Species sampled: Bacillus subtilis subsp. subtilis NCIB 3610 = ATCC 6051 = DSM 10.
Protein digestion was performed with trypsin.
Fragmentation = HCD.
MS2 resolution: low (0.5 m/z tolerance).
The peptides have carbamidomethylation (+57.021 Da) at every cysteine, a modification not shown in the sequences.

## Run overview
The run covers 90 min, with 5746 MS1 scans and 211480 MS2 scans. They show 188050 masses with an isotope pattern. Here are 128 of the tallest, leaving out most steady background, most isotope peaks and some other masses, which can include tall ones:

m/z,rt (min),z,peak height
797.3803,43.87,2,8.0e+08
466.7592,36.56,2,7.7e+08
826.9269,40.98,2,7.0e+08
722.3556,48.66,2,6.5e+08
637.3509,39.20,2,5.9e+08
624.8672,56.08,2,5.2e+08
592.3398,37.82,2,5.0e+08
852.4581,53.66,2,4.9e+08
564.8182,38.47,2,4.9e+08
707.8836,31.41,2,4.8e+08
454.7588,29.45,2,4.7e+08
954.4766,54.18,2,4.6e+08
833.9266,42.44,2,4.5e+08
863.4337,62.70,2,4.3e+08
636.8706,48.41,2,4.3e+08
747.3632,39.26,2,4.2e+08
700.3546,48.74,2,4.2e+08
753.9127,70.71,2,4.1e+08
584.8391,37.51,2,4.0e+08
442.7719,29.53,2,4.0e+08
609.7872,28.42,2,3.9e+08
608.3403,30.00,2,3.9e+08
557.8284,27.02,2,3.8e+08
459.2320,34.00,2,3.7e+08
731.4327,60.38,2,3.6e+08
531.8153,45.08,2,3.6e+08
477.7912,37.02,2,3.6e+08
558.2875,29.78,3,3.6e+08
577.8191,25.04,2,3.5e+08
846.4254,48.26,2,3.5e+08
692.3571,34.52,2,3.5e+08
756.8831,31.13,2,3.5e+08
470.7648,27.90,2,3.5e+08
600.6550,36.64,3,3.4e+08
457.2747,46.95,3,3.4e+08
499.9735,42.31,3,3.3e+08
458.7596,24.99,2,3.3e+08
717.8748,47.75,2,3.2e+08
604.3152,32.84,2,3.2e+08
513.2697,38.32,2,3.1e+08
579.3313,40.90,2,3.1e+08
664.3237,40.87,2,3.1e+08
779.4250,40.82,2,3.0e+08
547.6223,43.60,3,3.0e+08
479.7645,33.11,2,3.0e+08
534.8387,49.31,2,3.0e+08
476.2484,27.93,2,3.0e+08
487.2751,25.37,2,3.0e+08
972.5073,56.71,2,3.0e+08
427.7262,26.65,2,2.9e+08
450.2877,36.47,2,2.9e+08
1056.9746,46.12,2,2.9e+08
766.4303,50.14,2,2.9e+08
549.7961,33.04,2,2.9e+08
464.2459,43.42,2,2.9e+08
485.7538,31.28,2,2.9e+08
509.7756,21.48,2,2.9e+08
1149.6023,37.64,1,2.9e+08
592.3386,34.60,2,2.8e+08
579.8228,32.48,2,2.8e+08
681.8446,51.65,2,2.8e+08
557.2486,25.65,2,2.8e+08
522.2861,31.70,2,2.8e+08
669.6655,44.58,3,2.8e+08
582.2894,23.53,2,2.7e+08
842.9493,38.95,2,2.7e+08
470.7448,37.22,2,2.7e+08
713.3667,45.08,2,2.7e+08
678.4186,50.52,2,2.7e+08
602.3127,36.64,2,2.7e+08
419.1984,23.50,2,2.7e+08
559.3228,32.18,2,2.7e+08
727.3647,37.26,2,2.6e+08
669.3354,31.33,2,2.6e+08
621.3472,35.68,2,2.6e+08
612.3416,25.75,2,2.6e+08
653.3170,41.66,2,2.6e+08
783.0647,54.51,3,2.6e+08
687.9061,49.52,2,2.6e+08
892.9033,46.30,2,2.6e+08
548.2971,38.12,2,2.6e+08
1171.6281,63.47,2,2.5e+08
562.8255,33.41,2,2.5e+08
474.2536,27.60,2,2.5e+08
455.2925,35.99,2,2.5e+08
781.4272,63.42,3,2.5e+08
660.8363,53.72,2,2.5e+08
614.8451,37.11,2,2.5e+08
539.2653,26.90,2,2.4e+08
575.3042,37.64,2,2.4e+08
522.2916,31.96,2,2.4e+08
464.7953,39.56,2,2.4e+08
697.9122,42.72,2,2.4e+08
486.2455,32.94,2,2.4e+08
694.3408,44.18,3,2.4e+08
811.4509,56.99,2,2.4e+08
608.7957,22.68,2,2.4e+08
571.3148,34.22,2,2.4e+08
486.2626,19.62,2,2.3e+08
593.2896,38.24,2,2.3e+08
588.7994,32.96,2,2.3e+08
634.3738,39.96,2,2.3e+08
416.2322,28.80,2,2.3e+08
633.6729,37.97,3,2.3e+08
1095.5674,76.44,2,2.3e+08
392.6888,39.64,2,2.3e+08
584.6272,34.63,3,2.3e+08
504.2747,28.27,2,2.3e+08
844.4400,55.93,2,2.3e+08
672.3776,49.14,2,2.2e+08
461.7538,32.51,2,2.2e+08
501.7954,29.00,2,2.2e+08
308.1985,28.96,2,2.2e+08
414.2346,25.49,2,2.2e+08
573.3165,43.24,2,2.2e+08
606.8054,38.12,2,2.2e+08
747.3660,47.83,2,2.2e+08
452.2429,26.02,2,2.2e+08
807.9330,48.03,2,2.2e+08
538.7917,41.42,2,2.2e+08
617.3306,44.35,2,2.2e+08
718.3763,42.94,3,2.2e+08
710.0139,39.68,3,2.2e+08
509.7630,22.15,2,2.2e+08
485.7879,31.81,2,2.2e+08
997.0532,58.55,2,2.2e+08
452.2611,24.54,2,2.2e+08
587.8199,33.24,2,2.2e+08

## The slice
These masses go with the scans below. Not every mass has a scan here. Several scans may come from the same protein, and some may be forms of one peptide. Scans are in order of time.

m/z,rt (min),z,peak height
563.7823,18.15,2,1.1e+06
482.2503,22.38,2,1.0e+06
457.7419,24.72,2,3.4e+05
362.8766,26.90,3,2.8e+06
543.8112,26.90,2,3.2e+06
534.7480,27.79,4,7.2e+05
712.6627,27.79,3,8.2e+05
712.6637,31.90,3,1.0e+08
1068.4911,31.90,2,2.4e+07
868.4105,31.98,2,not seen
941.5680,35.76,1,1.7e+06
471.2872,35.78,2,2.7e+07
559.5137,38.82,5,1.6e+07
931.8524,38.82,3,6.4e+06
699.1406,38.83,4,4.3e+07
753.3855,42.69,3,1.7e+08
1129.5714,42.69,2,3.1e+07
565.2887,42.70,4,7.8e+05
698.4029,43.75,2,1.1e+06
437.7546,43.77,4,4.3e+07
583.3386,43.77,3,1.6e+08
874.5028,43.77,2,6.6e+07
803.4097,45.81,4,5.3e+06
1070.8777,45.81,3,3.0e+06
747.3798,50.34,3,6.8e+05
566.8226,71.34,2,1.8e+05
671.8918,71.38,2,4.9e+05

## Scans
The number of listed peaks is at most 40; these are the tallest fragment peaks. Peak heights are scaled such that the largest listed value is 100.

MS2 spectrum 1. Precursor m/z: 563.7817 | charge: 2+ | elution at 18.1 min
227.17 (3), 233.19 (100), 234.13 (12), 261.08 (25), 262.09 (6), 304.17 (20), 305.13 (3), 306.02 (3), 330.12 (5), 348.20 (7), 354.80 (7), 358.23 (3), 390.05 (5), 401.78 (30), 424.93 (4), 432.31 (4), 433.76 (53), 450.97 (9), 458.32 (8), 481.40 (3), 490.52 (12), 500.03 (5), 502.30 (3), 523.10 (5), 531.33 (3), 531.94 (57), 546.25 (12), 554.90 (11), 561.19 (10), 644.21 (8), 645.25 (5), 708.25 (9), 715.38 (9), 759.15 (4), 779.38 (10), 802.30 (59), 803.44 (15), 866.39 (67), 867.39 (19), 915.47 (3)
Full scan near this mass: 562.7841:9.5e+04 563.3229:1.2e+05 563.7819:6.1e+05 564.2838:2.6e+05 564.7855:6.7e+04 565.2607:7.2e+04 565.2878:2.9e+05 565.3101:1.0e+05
Annotation:
233.19 a2
261.08 b2
304.17 y2
330.12 b3-H2O
348.20 b3
354.80 y5++
433.76 y7++
490.52 y8++
554.90 p-H2O++
561.19 y4
708.25 y5
779.38 y6
866.39 y7
867.39 y7 13C
Ranking:
* FISAM[+15.9949]KEER (99%)
Source protein: 6-phosphogluconate dehydrogenase, NADP(+)-dependent, decarboxylating (gndA, P80859)

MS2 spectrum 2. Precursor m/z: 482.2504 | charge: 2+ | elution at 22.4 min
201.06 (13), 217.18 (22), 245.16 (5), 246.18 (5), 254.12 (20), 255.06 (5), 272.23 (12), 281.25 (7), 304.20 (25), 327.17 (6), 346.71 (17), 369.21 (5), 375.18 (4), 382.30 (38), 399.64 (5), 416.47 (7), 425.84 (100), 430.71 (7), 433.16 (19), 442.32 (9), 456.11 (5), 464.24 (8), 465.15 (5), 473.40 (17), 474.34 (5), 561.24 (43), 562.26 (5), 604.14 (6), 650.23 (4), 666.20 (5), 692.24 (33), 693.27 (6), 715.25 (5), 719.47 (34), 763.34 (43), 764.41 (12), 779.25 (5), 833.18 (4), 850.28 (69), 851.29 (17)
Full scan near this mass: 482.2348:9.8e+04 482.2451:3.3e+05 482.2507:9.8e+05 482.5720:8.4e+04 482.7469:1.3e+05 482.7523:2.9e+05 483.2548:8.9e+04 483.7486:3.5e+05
Annotation:
201.06 b2
254.12 b3-H2O
272.23 b3 or y4-H2O++
281.25 y4++
304.20 y2
346.71 y5++
375.18 a4
382.30 y6++
425.84 y7++
433.16 y3
473.40 p-H2O++
561.24 y4
562.26 y4 13C
692.24 y5
693.27 y5 13C
763.34 y6
764.41 y6 13C
850.28 y7
851.29 y7 13C
Ranking:
* ISAMKEER (99%)
Source protein: 6-phosphogluconate dehydrogenase, NADP(+)-dependent, decarboxylating (gndA, P80859)

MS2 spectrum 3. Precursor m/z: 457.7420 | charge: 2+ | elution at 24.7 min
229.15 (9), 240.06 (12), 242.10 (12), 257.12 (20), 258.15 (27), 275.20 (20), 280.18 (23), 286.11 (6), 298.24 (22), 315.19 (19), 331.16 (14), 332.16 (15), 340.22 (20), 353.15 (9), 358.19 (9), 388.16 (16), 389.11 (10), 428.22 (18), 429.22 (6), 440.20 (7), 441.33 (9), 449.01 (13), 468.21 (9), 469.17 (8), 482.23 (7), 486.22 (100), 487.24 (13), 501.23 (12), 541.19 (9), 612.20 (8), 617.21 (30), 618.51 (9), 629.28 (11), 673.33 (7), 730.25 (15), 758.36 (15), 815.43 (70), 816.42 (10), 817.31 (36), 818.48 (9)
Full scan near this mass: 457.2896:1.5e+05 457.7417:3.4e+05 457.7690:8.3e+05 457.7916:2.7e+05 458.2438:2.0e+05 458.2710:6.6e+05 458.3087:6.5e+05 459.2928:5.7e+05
Annotation:
257.12 y2-H2O
275.20 y2
280.18 b3-H2O
298.24 b3
332.16 y3
389.11 y4
486.22 y5
487.24 y5 13C
617.21 y6
730.25 y7
817.31 y8
818.48 y8 13C
Ranking:
* PSIMPGGQK (99%)
Source protein: 6-phosphogluconate dehydrogenase, NADP(+)-dependent, decarboxylating (gndA, P80859)

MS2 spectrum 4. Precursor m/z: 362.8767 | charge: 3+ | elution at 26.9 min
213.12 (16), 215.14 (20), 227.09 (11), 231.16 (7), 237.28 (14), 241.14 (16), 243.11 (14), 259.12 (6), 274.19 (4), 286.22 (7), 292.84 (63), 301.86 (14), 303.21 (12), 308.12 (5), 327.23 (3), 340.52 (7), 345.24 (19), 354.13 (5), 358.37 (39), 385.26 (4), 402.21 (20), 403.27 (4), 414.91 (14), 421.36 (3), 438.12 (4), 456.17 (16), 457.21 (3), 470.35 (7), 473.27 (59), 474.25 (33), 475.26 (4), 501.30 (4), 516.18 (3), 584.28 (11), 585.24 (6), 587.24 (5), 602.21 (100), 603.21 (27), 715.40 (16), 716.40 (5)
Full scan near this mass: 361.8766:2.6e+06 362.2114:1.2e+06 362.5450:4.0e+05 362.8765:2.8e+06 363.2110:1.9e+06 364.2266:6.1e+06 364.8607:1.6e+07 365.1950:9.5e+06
Annotation:
237.28 y4++
241.14 b2-H2O
243.11 b4++
259.12 b2
286.22 y2-NH3
292.84 y5-H2O++
301.86 y5++
303.21 y2
354.13 b3-H2O
358.37 y6++
385.26 y3-NH3
402.21 y3
403.27 y3 13C
414.91 y7++
473.27 y4
584.28 y5-H2O
602.21 y5
603.21 y5 13C
715.40 y6
716.40 y6 13C
Ranking:
* EELIEAVRK (99%)
Source protein: 6-phosphogluconate dehydrogenase, NADP(+)-dependent, decarboxylating (gndA, P80859)

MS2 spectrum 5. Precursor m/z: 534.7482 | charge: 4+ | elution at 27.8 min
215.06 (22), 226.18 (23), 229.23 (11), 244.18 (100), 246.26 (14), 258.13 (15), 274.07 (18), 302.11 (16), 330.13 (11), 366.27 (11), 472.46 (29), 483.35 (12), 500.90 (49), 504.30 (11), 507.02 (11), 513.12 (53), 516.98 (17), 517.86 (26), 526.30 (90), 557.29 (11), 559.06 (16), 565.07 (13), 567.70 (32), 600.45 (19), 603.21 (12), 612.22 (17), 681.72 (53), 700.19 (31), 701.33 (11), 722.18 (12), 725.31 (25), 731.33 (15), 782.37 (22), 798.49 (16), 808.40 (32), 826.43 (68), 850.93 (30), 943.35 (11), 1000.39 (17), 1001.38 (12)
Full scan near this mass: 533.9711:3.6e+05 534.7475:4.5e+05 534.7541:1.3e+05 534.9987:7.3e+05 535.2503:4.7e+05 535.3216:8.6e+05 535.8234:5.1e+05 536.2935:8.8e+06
Annotation:
215.06 b2
229.23 y2-NH3
244.18 a3
246.26 y2
472.46 y9++
500.90 y10++
557.29 y11++
603.21 y5
731.33 y7
943.35 y9
1000.39 y10
1001.38 y10 13C
Ranking:
* VDGEPCTTYIGPDGAGHYVK (90%)
Source protein: 6-phosphogluconate dehydrogenase, NADP(+)-dependent, decarboxylating (gndA, P80859)

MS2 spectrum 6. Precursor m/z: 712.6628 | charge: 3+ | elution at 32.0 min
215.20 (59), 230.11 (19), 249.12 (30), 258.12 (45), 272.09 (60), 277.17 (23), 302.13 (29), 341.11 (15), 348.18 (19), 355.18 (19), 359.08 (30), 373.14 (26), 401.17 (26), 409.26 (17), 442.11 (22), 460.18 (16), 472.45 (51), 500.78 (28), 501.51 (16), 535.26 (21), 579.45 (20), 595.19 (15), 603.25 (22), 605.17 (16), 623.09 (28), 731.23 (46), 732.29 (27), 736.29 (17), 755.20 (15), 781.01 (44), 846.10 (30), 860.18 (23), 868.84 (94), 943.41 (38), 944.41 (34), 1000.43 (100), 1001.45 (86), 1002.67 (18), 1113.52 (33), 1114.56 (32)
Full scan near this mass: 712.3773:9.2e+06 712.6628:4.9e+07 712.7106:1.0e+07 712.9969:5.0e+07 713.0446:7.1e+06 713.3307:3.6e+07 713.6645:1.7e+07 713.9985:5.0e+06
Same neutral mass as scan 5, in a different charge state, but 4 min later. Shared peaks include that scan's b2, y5, y9, y9++, y10 and y10++.
Annotation:
215.20 b2
272.09 b3
302.13 y5++
373.14 a4
401.17 b4
409.26 y3
460.18 y13+++
472.45 y9++
500.78 y10++
579.45 y16+++
603.25 y5
868.84 y16++
943.41 y9
1000.43 y10
1113.52 y11
Ranking:
* VDGEPCTTYIGPDGAGHYVK (99%)
Source protein: 6-phosphogluconate dehydrogenase, NADP(+)-dependent, decarboxylating (gndA, P80859)

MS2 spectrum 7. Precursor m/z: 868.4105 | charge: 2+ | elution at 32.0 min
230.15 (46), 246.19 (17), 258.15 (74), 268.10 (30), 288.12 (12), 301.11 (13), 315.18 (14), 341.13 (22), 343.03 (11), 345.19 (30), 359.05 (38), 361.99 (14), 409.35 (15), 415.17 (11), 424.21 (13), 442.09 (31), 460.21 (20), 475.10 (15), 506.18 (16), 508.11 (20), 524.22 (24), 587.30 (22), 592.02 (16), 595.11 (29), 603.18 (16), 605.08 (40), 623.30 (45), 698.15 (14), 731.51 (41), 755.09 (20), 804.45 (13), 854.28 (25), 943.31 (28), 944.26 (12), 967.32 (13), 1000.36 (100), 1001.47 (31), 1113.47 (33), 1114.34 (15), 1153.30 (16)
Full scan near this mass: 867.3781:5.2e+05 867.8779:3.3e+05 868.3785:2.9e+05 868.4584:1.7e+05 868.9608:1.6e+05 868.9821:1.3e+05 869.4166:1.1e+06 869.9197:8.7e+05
Relative to scan 5, this peptide measures about 400.16 Da lighter. Recurring here: that scan's y2, y5, y7, y9 and y10.
Annotation:
230.15 a2
246.19 y2
258.15 b2
341.13 b3-H2O
359.05 b3
409.35 y3
442.09 b4-H2O
460.21 b4
595.11 a5
603.18 y5
605.08 b5-H2O
623.30 b5
731.51 y7
943.31 y9
944.26 y9 13C
1000.36 y10
1001.47 y10 13C
1113.47 y11
1114.34 y11 13C
Ranking:
* PCTTYIGPDGAGHYVK (99%)
Source protein: 6-phosphogluconate dehydrogenase, NADP(+)-dependent, decarboxylating (gndA, P80859)

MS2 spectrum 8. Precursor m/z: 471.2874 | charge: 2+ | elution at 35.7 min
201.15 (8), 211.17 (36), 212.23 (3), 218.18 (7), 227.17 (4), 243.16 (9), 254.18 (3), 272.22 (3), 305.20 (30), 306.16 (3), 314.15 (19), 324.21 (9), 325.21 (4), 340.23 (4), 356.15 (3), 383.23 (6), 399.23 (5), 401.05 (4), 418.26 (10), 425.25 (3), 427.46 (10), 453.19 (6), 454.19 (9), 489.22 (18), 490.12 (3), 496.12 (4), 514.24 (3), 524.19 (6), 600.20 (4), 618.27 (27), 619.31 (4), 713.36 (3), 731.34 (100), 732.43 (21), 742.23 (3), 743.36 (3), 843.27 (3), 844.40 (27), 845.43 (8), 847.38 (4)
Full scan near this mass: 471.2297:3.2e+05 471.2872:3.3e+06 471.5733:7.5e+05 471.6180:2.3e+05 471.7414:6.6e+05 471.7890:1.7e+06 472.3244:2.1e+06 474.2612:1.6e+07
Annotation:
211.17 b2
218.18 y2
305.20 y3
324.21 b3
418.26 y4
425.25 a4
453.19 b4
489.22 y5
490.12 y5 13C
524.19 b5
600.20 y6-H2O
618.27 y6
713.36 y7-H2O
731.34 y7
732.43 y7 13C
844.40 y8
845.43 y8 13C
Ranking:
* PILEAISAK (99%)
Source protein: 6-phosphogluconate dehydrogenase, NADP(+)-dependent, decarboxylating (gndA, P80859)

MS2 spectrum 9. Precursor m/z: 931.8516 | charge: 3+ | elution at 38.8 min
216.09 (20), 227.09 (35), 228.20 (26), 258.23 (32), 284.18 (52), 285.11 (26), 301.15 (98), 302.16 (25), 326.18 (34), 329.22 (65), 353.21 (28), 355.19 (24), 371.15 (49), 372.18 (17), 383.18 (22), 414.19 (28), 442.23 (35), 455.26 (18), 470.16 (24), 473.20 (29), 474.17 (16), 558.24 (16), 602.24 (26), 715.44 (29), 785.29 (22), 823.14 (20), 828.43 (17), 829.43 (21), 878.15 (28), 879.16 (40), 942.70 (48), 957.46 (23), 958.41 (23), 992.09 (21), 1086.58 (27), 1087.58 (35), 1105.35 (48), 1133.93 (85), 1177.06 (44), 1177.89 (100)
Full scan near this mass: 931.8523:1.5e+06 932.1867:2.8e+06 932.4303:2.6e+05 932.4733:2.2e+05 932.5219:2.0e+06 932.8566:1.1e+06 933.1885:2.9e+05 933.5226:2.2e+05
Compared with scan 4, the neutral mass is about 1706.92 Da heavier. Shared peaks include that scan's y4, y5 and y6.
Annotation:
216.09 b3
329.22 b4
442.23 b5
455.26 y4-H2O
473.20 y4
602.24 y5
715.44 y6
828.43 y7
829.43 y14++
878.15 y15++
879.16 y24+++
957.46 y8
1086.58 y9
1087.58 b21-H2O++
1177.06 y21++
Ranking:
* ASGLLSGPEVKPVTENKEELIEAVRK (90%)
Source protein: 6-phosphogluconate dehydrogenase, NADP(+)-dependent, decarboxylating (gndA, P80859)

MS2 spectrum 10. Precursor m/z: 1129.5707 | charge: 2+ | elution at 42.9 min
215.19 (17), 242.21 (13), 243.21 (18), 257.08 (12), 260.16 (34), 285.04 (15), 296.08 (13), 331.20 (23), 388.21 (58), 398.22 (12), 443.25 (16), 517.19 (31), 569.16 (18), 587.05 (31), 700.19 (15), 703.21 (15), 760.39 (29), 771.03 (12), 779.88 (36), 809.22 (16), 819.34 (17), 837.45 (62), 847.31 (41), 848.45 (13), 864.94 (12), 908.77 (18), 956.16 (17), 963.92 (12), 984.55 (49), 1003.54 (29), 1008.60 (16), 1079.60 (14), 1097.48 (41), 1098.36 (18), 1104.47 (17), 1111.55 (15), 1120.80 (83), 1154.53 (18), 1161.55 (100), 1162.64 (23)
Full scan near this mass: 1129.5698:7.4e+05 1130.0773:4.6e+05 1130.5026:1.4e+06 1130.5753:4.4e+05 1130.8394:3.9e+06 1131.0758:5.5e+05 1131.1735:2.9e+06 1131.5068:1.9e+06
Annotation:
215.19 a2
242.21 y2-H2O
243.21 b2 or y2-NH3
260.16 y2
296.08 b3-H2O
331.20 y3
388.21 y4
443.25 b4
517.19 y5
569.16 b6-H2O
587.05 b6
700.19 b7
703.21 y7
760.39 y8
771.03 y16-H2O++
779.88 y16++
819.34 b8-H2O
837.45 b8
847.31 y9
848.45 y9 13C
864.94 y18++
908.77 y19++
984.55 b9
1003.54 y11
1008.60 y21++
1079.60 b10-H2O
1097.48 b10
1098.36 b10 13C
1104.47 y12
1120.80 p-H2O++
1154.53 b11
1161.55 y13
1162.64 y13 13C
Ranking:
* ELAESGIHFIGTGVSGGEEGALK (99%)
Source protein: 6-phosphogluconate dehydrogenase, NADP(+)-dependent, decarboxylating (gndA, P80859)

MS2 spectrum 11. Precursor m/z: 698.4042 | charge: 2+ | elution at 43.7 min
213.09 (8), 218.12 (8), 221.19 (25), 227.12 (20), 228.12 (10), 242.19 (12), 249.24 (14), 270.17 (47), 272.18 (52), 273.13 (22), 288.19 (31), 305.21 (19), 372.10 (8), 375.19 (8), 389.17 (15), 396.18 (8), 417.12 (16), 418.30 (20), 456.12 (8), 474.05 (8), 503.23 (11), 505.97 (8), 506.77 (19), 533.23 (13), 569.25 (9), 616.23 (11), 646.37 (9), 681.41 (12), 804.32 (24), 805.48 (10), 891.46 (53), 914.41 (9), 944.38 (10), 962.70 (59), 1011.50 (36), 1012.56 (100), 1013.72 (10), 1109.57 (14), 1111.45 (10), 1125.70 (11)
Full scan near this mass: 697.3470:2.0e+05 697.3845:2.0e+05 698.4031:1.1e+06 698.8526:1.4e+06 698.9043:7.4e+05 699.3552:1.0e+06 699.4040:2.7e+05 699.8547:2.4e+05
Annotation:
272.18 b3
375.19 y3
503.23 y4
616.23 y5
914.41 y8
1011.50 y9
Ranking:
* TAVLPANLIQAQ[+0.9840]R (55%)
* TAVLPANLIQ[+0.9840]AQR (5%)
Source protein: 6-phosphogluconate dehydrogenase, NADP(+)-dependent, decarboxylating (gndA, P80859), if the peptide is right

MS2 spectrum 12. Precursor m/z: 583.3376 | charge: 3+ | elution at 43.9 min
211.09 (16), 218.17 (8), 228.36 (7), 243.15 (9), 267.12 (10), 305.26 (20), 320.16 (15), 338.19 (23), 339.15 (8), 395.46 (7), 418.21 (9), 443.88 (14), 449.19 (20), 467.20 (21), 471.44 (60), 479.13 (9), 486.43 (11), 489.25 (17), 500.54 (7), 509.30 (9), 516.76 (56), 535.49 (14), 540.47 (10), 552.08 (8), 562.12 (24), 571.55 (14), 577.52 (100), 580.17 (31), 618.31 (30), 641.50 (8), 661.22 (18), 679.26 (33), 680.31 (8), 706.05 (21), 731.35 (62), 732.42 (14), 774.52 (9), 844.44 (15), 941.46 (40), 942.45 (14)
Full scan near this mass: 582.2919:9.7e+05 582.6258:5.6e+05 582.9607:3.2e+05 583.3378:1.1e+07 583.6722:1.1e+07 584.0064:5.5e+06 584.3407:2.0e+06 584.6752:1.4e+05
Compared with scan 8, this peptide measures about 806.43 Da heavier. Recurring here: scan 8's y2, y3, y4, y5, y6, y7 and y8.
Annotation:
218.17 y2
305.26 y3
320.16 b3-H2O
338.19 b3
418.21 y4
443.88 b8-H2O++
449.19 b4-H2O
467.20 b4
471.44 y9++
489.25 y5
509.30 b9++
516.76 y14+++
535.49 y10++
540.47 y15+++
562.12 b5-H2O
577.52 p-H2O+++
580.17 b5
618.31 y6
641.50 y12++
661.22 b6-H2O
679.26 b6
680.31 b6 13C
706.05 y13++
731.35 y7
732.42 y7 13C
774.52 y14++
844.44 y8
941.46 y9
942.45 y9 13C
Ranking:
* EAHELVKPILEAISAK (99%)
Source protein: 6-phosphogluconate dehydrogenase, NADP(+)-dependent, decarboxylating (gndA, P80859)

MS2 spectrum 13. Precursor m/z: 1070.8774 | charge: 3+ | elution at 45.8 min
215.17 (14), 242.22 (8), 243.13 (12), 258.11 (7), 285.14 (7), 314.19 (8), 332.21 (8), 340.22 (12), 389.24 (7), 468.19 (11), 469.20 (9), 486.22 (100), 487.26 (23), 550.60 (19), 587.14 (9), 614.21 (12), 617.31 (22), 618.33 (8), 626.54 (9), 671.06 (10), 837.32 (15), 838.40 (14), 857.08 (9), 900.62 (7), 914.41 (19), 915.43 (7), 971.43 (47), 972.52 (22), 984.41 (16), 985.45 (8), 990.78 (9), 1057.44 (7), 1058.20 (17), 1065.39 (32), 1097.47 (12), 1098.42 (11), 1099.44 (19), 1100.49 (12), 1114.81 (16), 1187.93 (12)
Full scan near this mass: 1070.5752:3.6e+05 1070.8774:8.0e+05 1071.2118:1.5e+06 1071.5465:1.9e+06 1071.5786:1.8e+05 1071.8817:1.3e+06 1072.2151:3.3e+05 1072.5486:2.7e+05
Relative to scan 10, the neutral mass is about 952.48 Da heavier. The peaks in common include scan 10's b6, b8, b9 and b10.
Annotation:
215.17 a2
243.13 b2
258.11 y2-NH3
332.21 y3
389.24 y4
468.19 y5-H2O
486.22 y5
487.26 y5 13C
587.14 b6
617.31 y6
618.33 y6 13C
671.06 y14++
837.32 b8
857.08 y18++
900.62 y19++
914.41 y9
915.43 y9 13C
971.43 y10
972.52 y10 13C
984.41 b9
985.45 b9 13C
1057.44 y23++
1097.47 b10
1098.42 b10 13C
1099.44 y11
1100.49 y11 13C
1187.93 y25++
Ranking:
* ELAESGIHFIGTGVSGGEEGALKGPSIMPGGQK (99%)
Source protein: 6-phosphogluconate dehydrogenase, NADP(+)-dependent, decarboxylating (gndA, P80859)

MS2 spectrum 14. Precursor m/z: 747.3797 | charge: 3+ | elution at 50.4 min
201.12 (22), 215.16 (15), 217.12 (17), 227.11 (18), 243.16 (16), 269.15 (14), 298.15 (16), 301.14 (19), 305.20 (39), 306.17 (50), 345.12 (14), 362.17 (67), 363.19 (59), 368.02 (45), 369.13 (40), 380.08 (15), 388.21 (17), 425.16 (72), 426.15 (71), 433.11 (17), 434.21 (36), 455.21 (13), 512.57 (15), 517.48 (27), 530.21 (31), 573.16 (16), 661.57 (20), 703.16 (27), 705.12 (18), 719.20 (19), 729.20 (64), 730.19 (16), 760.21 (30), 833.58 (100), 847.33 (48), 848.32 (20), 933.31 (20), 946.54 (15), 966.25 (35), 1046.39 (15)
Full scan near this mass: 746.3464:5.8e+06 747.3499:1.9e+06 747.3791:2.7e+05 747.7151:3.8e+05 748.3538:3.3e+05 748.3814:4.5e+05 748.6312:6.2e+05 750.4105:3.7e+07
Annotation:
215.16 a2
243.16 b2
388.21 y4
425.16 b4-H2O
530.21 b5
703.16 y7
760.21 y8
847.33 y9
848.32 y9 13C
946.54 y10 or b20-H2O++
Ranking:
* ELAESGIHFIGT[-18.0106]GVSGGEEGALK (25%)
* ELAES[-18.0106]GIHFIGTGVSGGEEGALK (10%)
Source protein: 6-phosphogluconate dehydrogenase, NADP(+)-dependent, decarboxylating (gndA, P80859), if the peptide is right

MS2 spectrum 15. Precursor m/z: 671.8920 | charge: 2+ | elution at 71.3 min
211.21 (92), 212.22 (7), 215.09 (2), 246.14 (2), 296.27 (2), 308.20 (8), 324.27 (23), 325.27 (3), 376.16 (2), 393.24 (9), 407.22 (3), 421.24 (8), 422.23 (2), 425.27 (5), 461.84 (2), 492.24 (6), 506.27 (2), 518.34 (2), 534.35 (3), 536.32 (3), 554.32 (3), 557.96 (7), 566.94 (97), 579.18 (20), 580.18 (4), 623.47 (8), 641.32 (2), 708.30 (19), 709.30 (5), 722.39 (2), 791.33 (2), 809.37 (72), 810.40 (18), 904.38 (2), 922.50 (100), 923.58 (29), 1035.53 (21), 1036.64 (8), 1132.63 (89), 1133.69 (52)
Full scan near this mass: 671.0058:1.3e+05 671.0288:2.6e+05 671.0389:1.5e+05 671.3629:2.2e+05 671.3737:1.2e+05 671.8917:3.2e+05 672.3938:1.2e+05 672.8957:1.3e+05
Annotation:
211.21 b2
246.14 y2
308.20 b3
376.16 y3-NH3
393.24 y3 or a4
421.24 b4
422.23 b4 13C
492.24 y4
506.27 a5
534.35 b5
557.96 y10-H2O++
566.94 y10++
579.18 y5
580.18 y5 13C
623.47 y11++
708.30 y6
709.30 y6 13C
791.33 y7-H2O
809.37 y7
810.40 y7 13C
904.38 y8-H2O
922.50 y8
923.58 y8 13C
1035.53 y9
1036.64 y9 13C
1132.63 y10
1133.69 y10 13C
Ranking:
* PLPIITESVFAR (99%)
Source protein: 6-phosphogluconate dehydrogenase, NADP(+)-dependent, decarboxylating (gndA, P80859)

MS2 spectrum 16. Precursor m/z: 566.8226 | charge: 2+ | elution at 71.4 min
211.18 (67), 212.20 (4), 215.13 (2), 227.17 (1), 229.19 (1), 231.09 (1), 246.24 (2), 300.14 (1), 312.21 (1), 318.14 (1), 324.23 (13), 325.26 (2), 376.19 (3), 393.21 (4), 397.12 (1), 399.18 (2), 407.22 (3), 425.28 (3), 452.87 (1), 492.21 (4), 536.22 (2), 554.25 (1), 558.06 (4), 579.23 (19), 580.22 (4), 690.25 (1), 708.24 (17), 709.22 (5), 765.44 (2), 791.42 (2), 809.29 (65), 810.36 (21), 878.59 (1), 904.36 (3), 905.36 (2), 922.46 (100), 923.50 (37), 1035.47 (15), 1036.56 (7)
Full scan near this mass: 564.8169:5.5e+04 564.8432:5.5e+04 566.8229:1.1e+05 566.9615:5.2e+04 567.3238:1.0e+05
Against scan 15, the neutral mass is about 210.14 Da lighter. The two peak together, so the shorter may have broken off the longer in the ion source. The peaks in common include scan 15's b2, y2, y4, y5, y6, y7, y8 and y9. Shifted by that mass: scan 15's b5 to 324.23 (b3 here).
Annotation:
211.18 b2
246.24 y2
324.23 b3
376.19 y3-NH3
393.21 y3
407.22 b4-H2O
425.28 b4
492.21 y4
554.25 b5
558.06 p-H2O++
579.23 y5
580.22 y5 13C
708.24 y6
709.22 y6 13C
791.42 y7-H2O
809.29 y7
810.36 y7 13C
904.36 y8-H2O
922.46 y8
923.50 y8 13C
1035.47 y9
1036.56 y9 13C
Ranking:
* PIITESVFAR (99%)
Source protein: 6-phosphogluconate dehydrogenase, NADP(+)-dependent, decarboxylating (gndA, P80859)

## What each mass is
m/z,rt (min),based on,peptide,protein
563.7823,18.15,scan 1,FISAM[+15.9949]KEER,gndA
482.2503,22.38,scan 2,ISAMKEER,gndA
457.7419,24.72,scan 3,PSIMPGGQK,gndA
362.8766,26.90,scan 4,EELIEAVRK,gndA
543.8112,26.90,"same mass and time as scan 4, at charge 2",EELIEAVRK,gndA
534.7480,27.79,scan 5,VDGEPCTTYIGPDGAGHYVK,gndA
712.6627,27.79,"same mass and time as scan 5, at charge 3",VDGEPCTTYIGPDGAGHYVK,gndA
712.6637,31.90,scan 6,VDGEPCTTYIGPDGAGHYVK,gndA
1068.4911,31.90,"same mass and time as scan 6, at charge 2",VDGEPCTTYIGPDGAGHYVK,gndA
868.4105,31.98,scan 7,PCTTYIGPDGAGHYVK,gndA
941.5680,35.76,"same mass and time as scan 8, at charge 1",PILEAISAK,gndA
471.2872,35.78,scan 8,PILEAISAK,gndA
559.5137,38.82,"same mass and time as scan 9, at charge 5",ASGLLSGPEVKPVTENKEELIEAVRK,gndA
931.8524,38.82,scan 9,ASGLLSGPEVKPVTENKEELIEAVRK,gndA
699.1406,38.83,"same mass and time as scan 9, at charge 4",ASGLLSGPEVKPVTENKEELIEAVRK,gndA
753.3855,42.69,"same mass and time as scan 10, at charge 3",ELAESGIHFIGTGVSGGEEGALK,gndA
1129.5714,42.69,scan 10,ELAESGIHFIGTGVSGGEEGALK,gndA
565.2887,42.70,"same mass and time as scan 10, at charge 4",ELAESGIHFIGTGVSGGEEGALK,gndA
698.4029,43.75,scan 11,TAVLPANLIQAQ[+0.9840]R (uncertain),"gndA, if the peptide is right"
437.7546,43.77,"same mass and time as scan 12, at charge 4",EAHELVKPILEAISAK,gndA
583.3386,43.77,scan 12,EAHELVKPILEAISAK,gndA
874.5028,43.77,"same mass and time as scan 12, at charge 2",EAHELVKPILEAISAK,gndA
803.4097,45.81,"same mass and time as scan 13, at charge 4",ELAESGIHFIGTGVSGGEEGALKGPSIMPGGQK,gndA
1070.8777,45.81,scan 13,ELAESGIHFIGTGVSGGEEGALKGPSIMPGGQK,gndA
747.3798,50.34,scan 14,ELAESGIHFIGT[-18.0106]GVSGGEEGALK (only a guess),"gndA, if the peptide is right"
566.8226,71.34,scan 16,PIITESVFAR,gndA
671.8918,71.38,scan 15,PLPIITESVFAR,gndA

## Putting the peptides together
- Scans 1, 2, 3, 4, 5, 6, 7, 8, 9, 10, 12, 13, 15 and 16: 13 peptides of 6-phosphogluconate dehydrogenase, NADP(+)-dependent, decarboxylating (gndA, P80859). These scans cover residues 114-182, 276-296 and 299-324 of its 469 residues. Scans 11 and 14 may belong here too.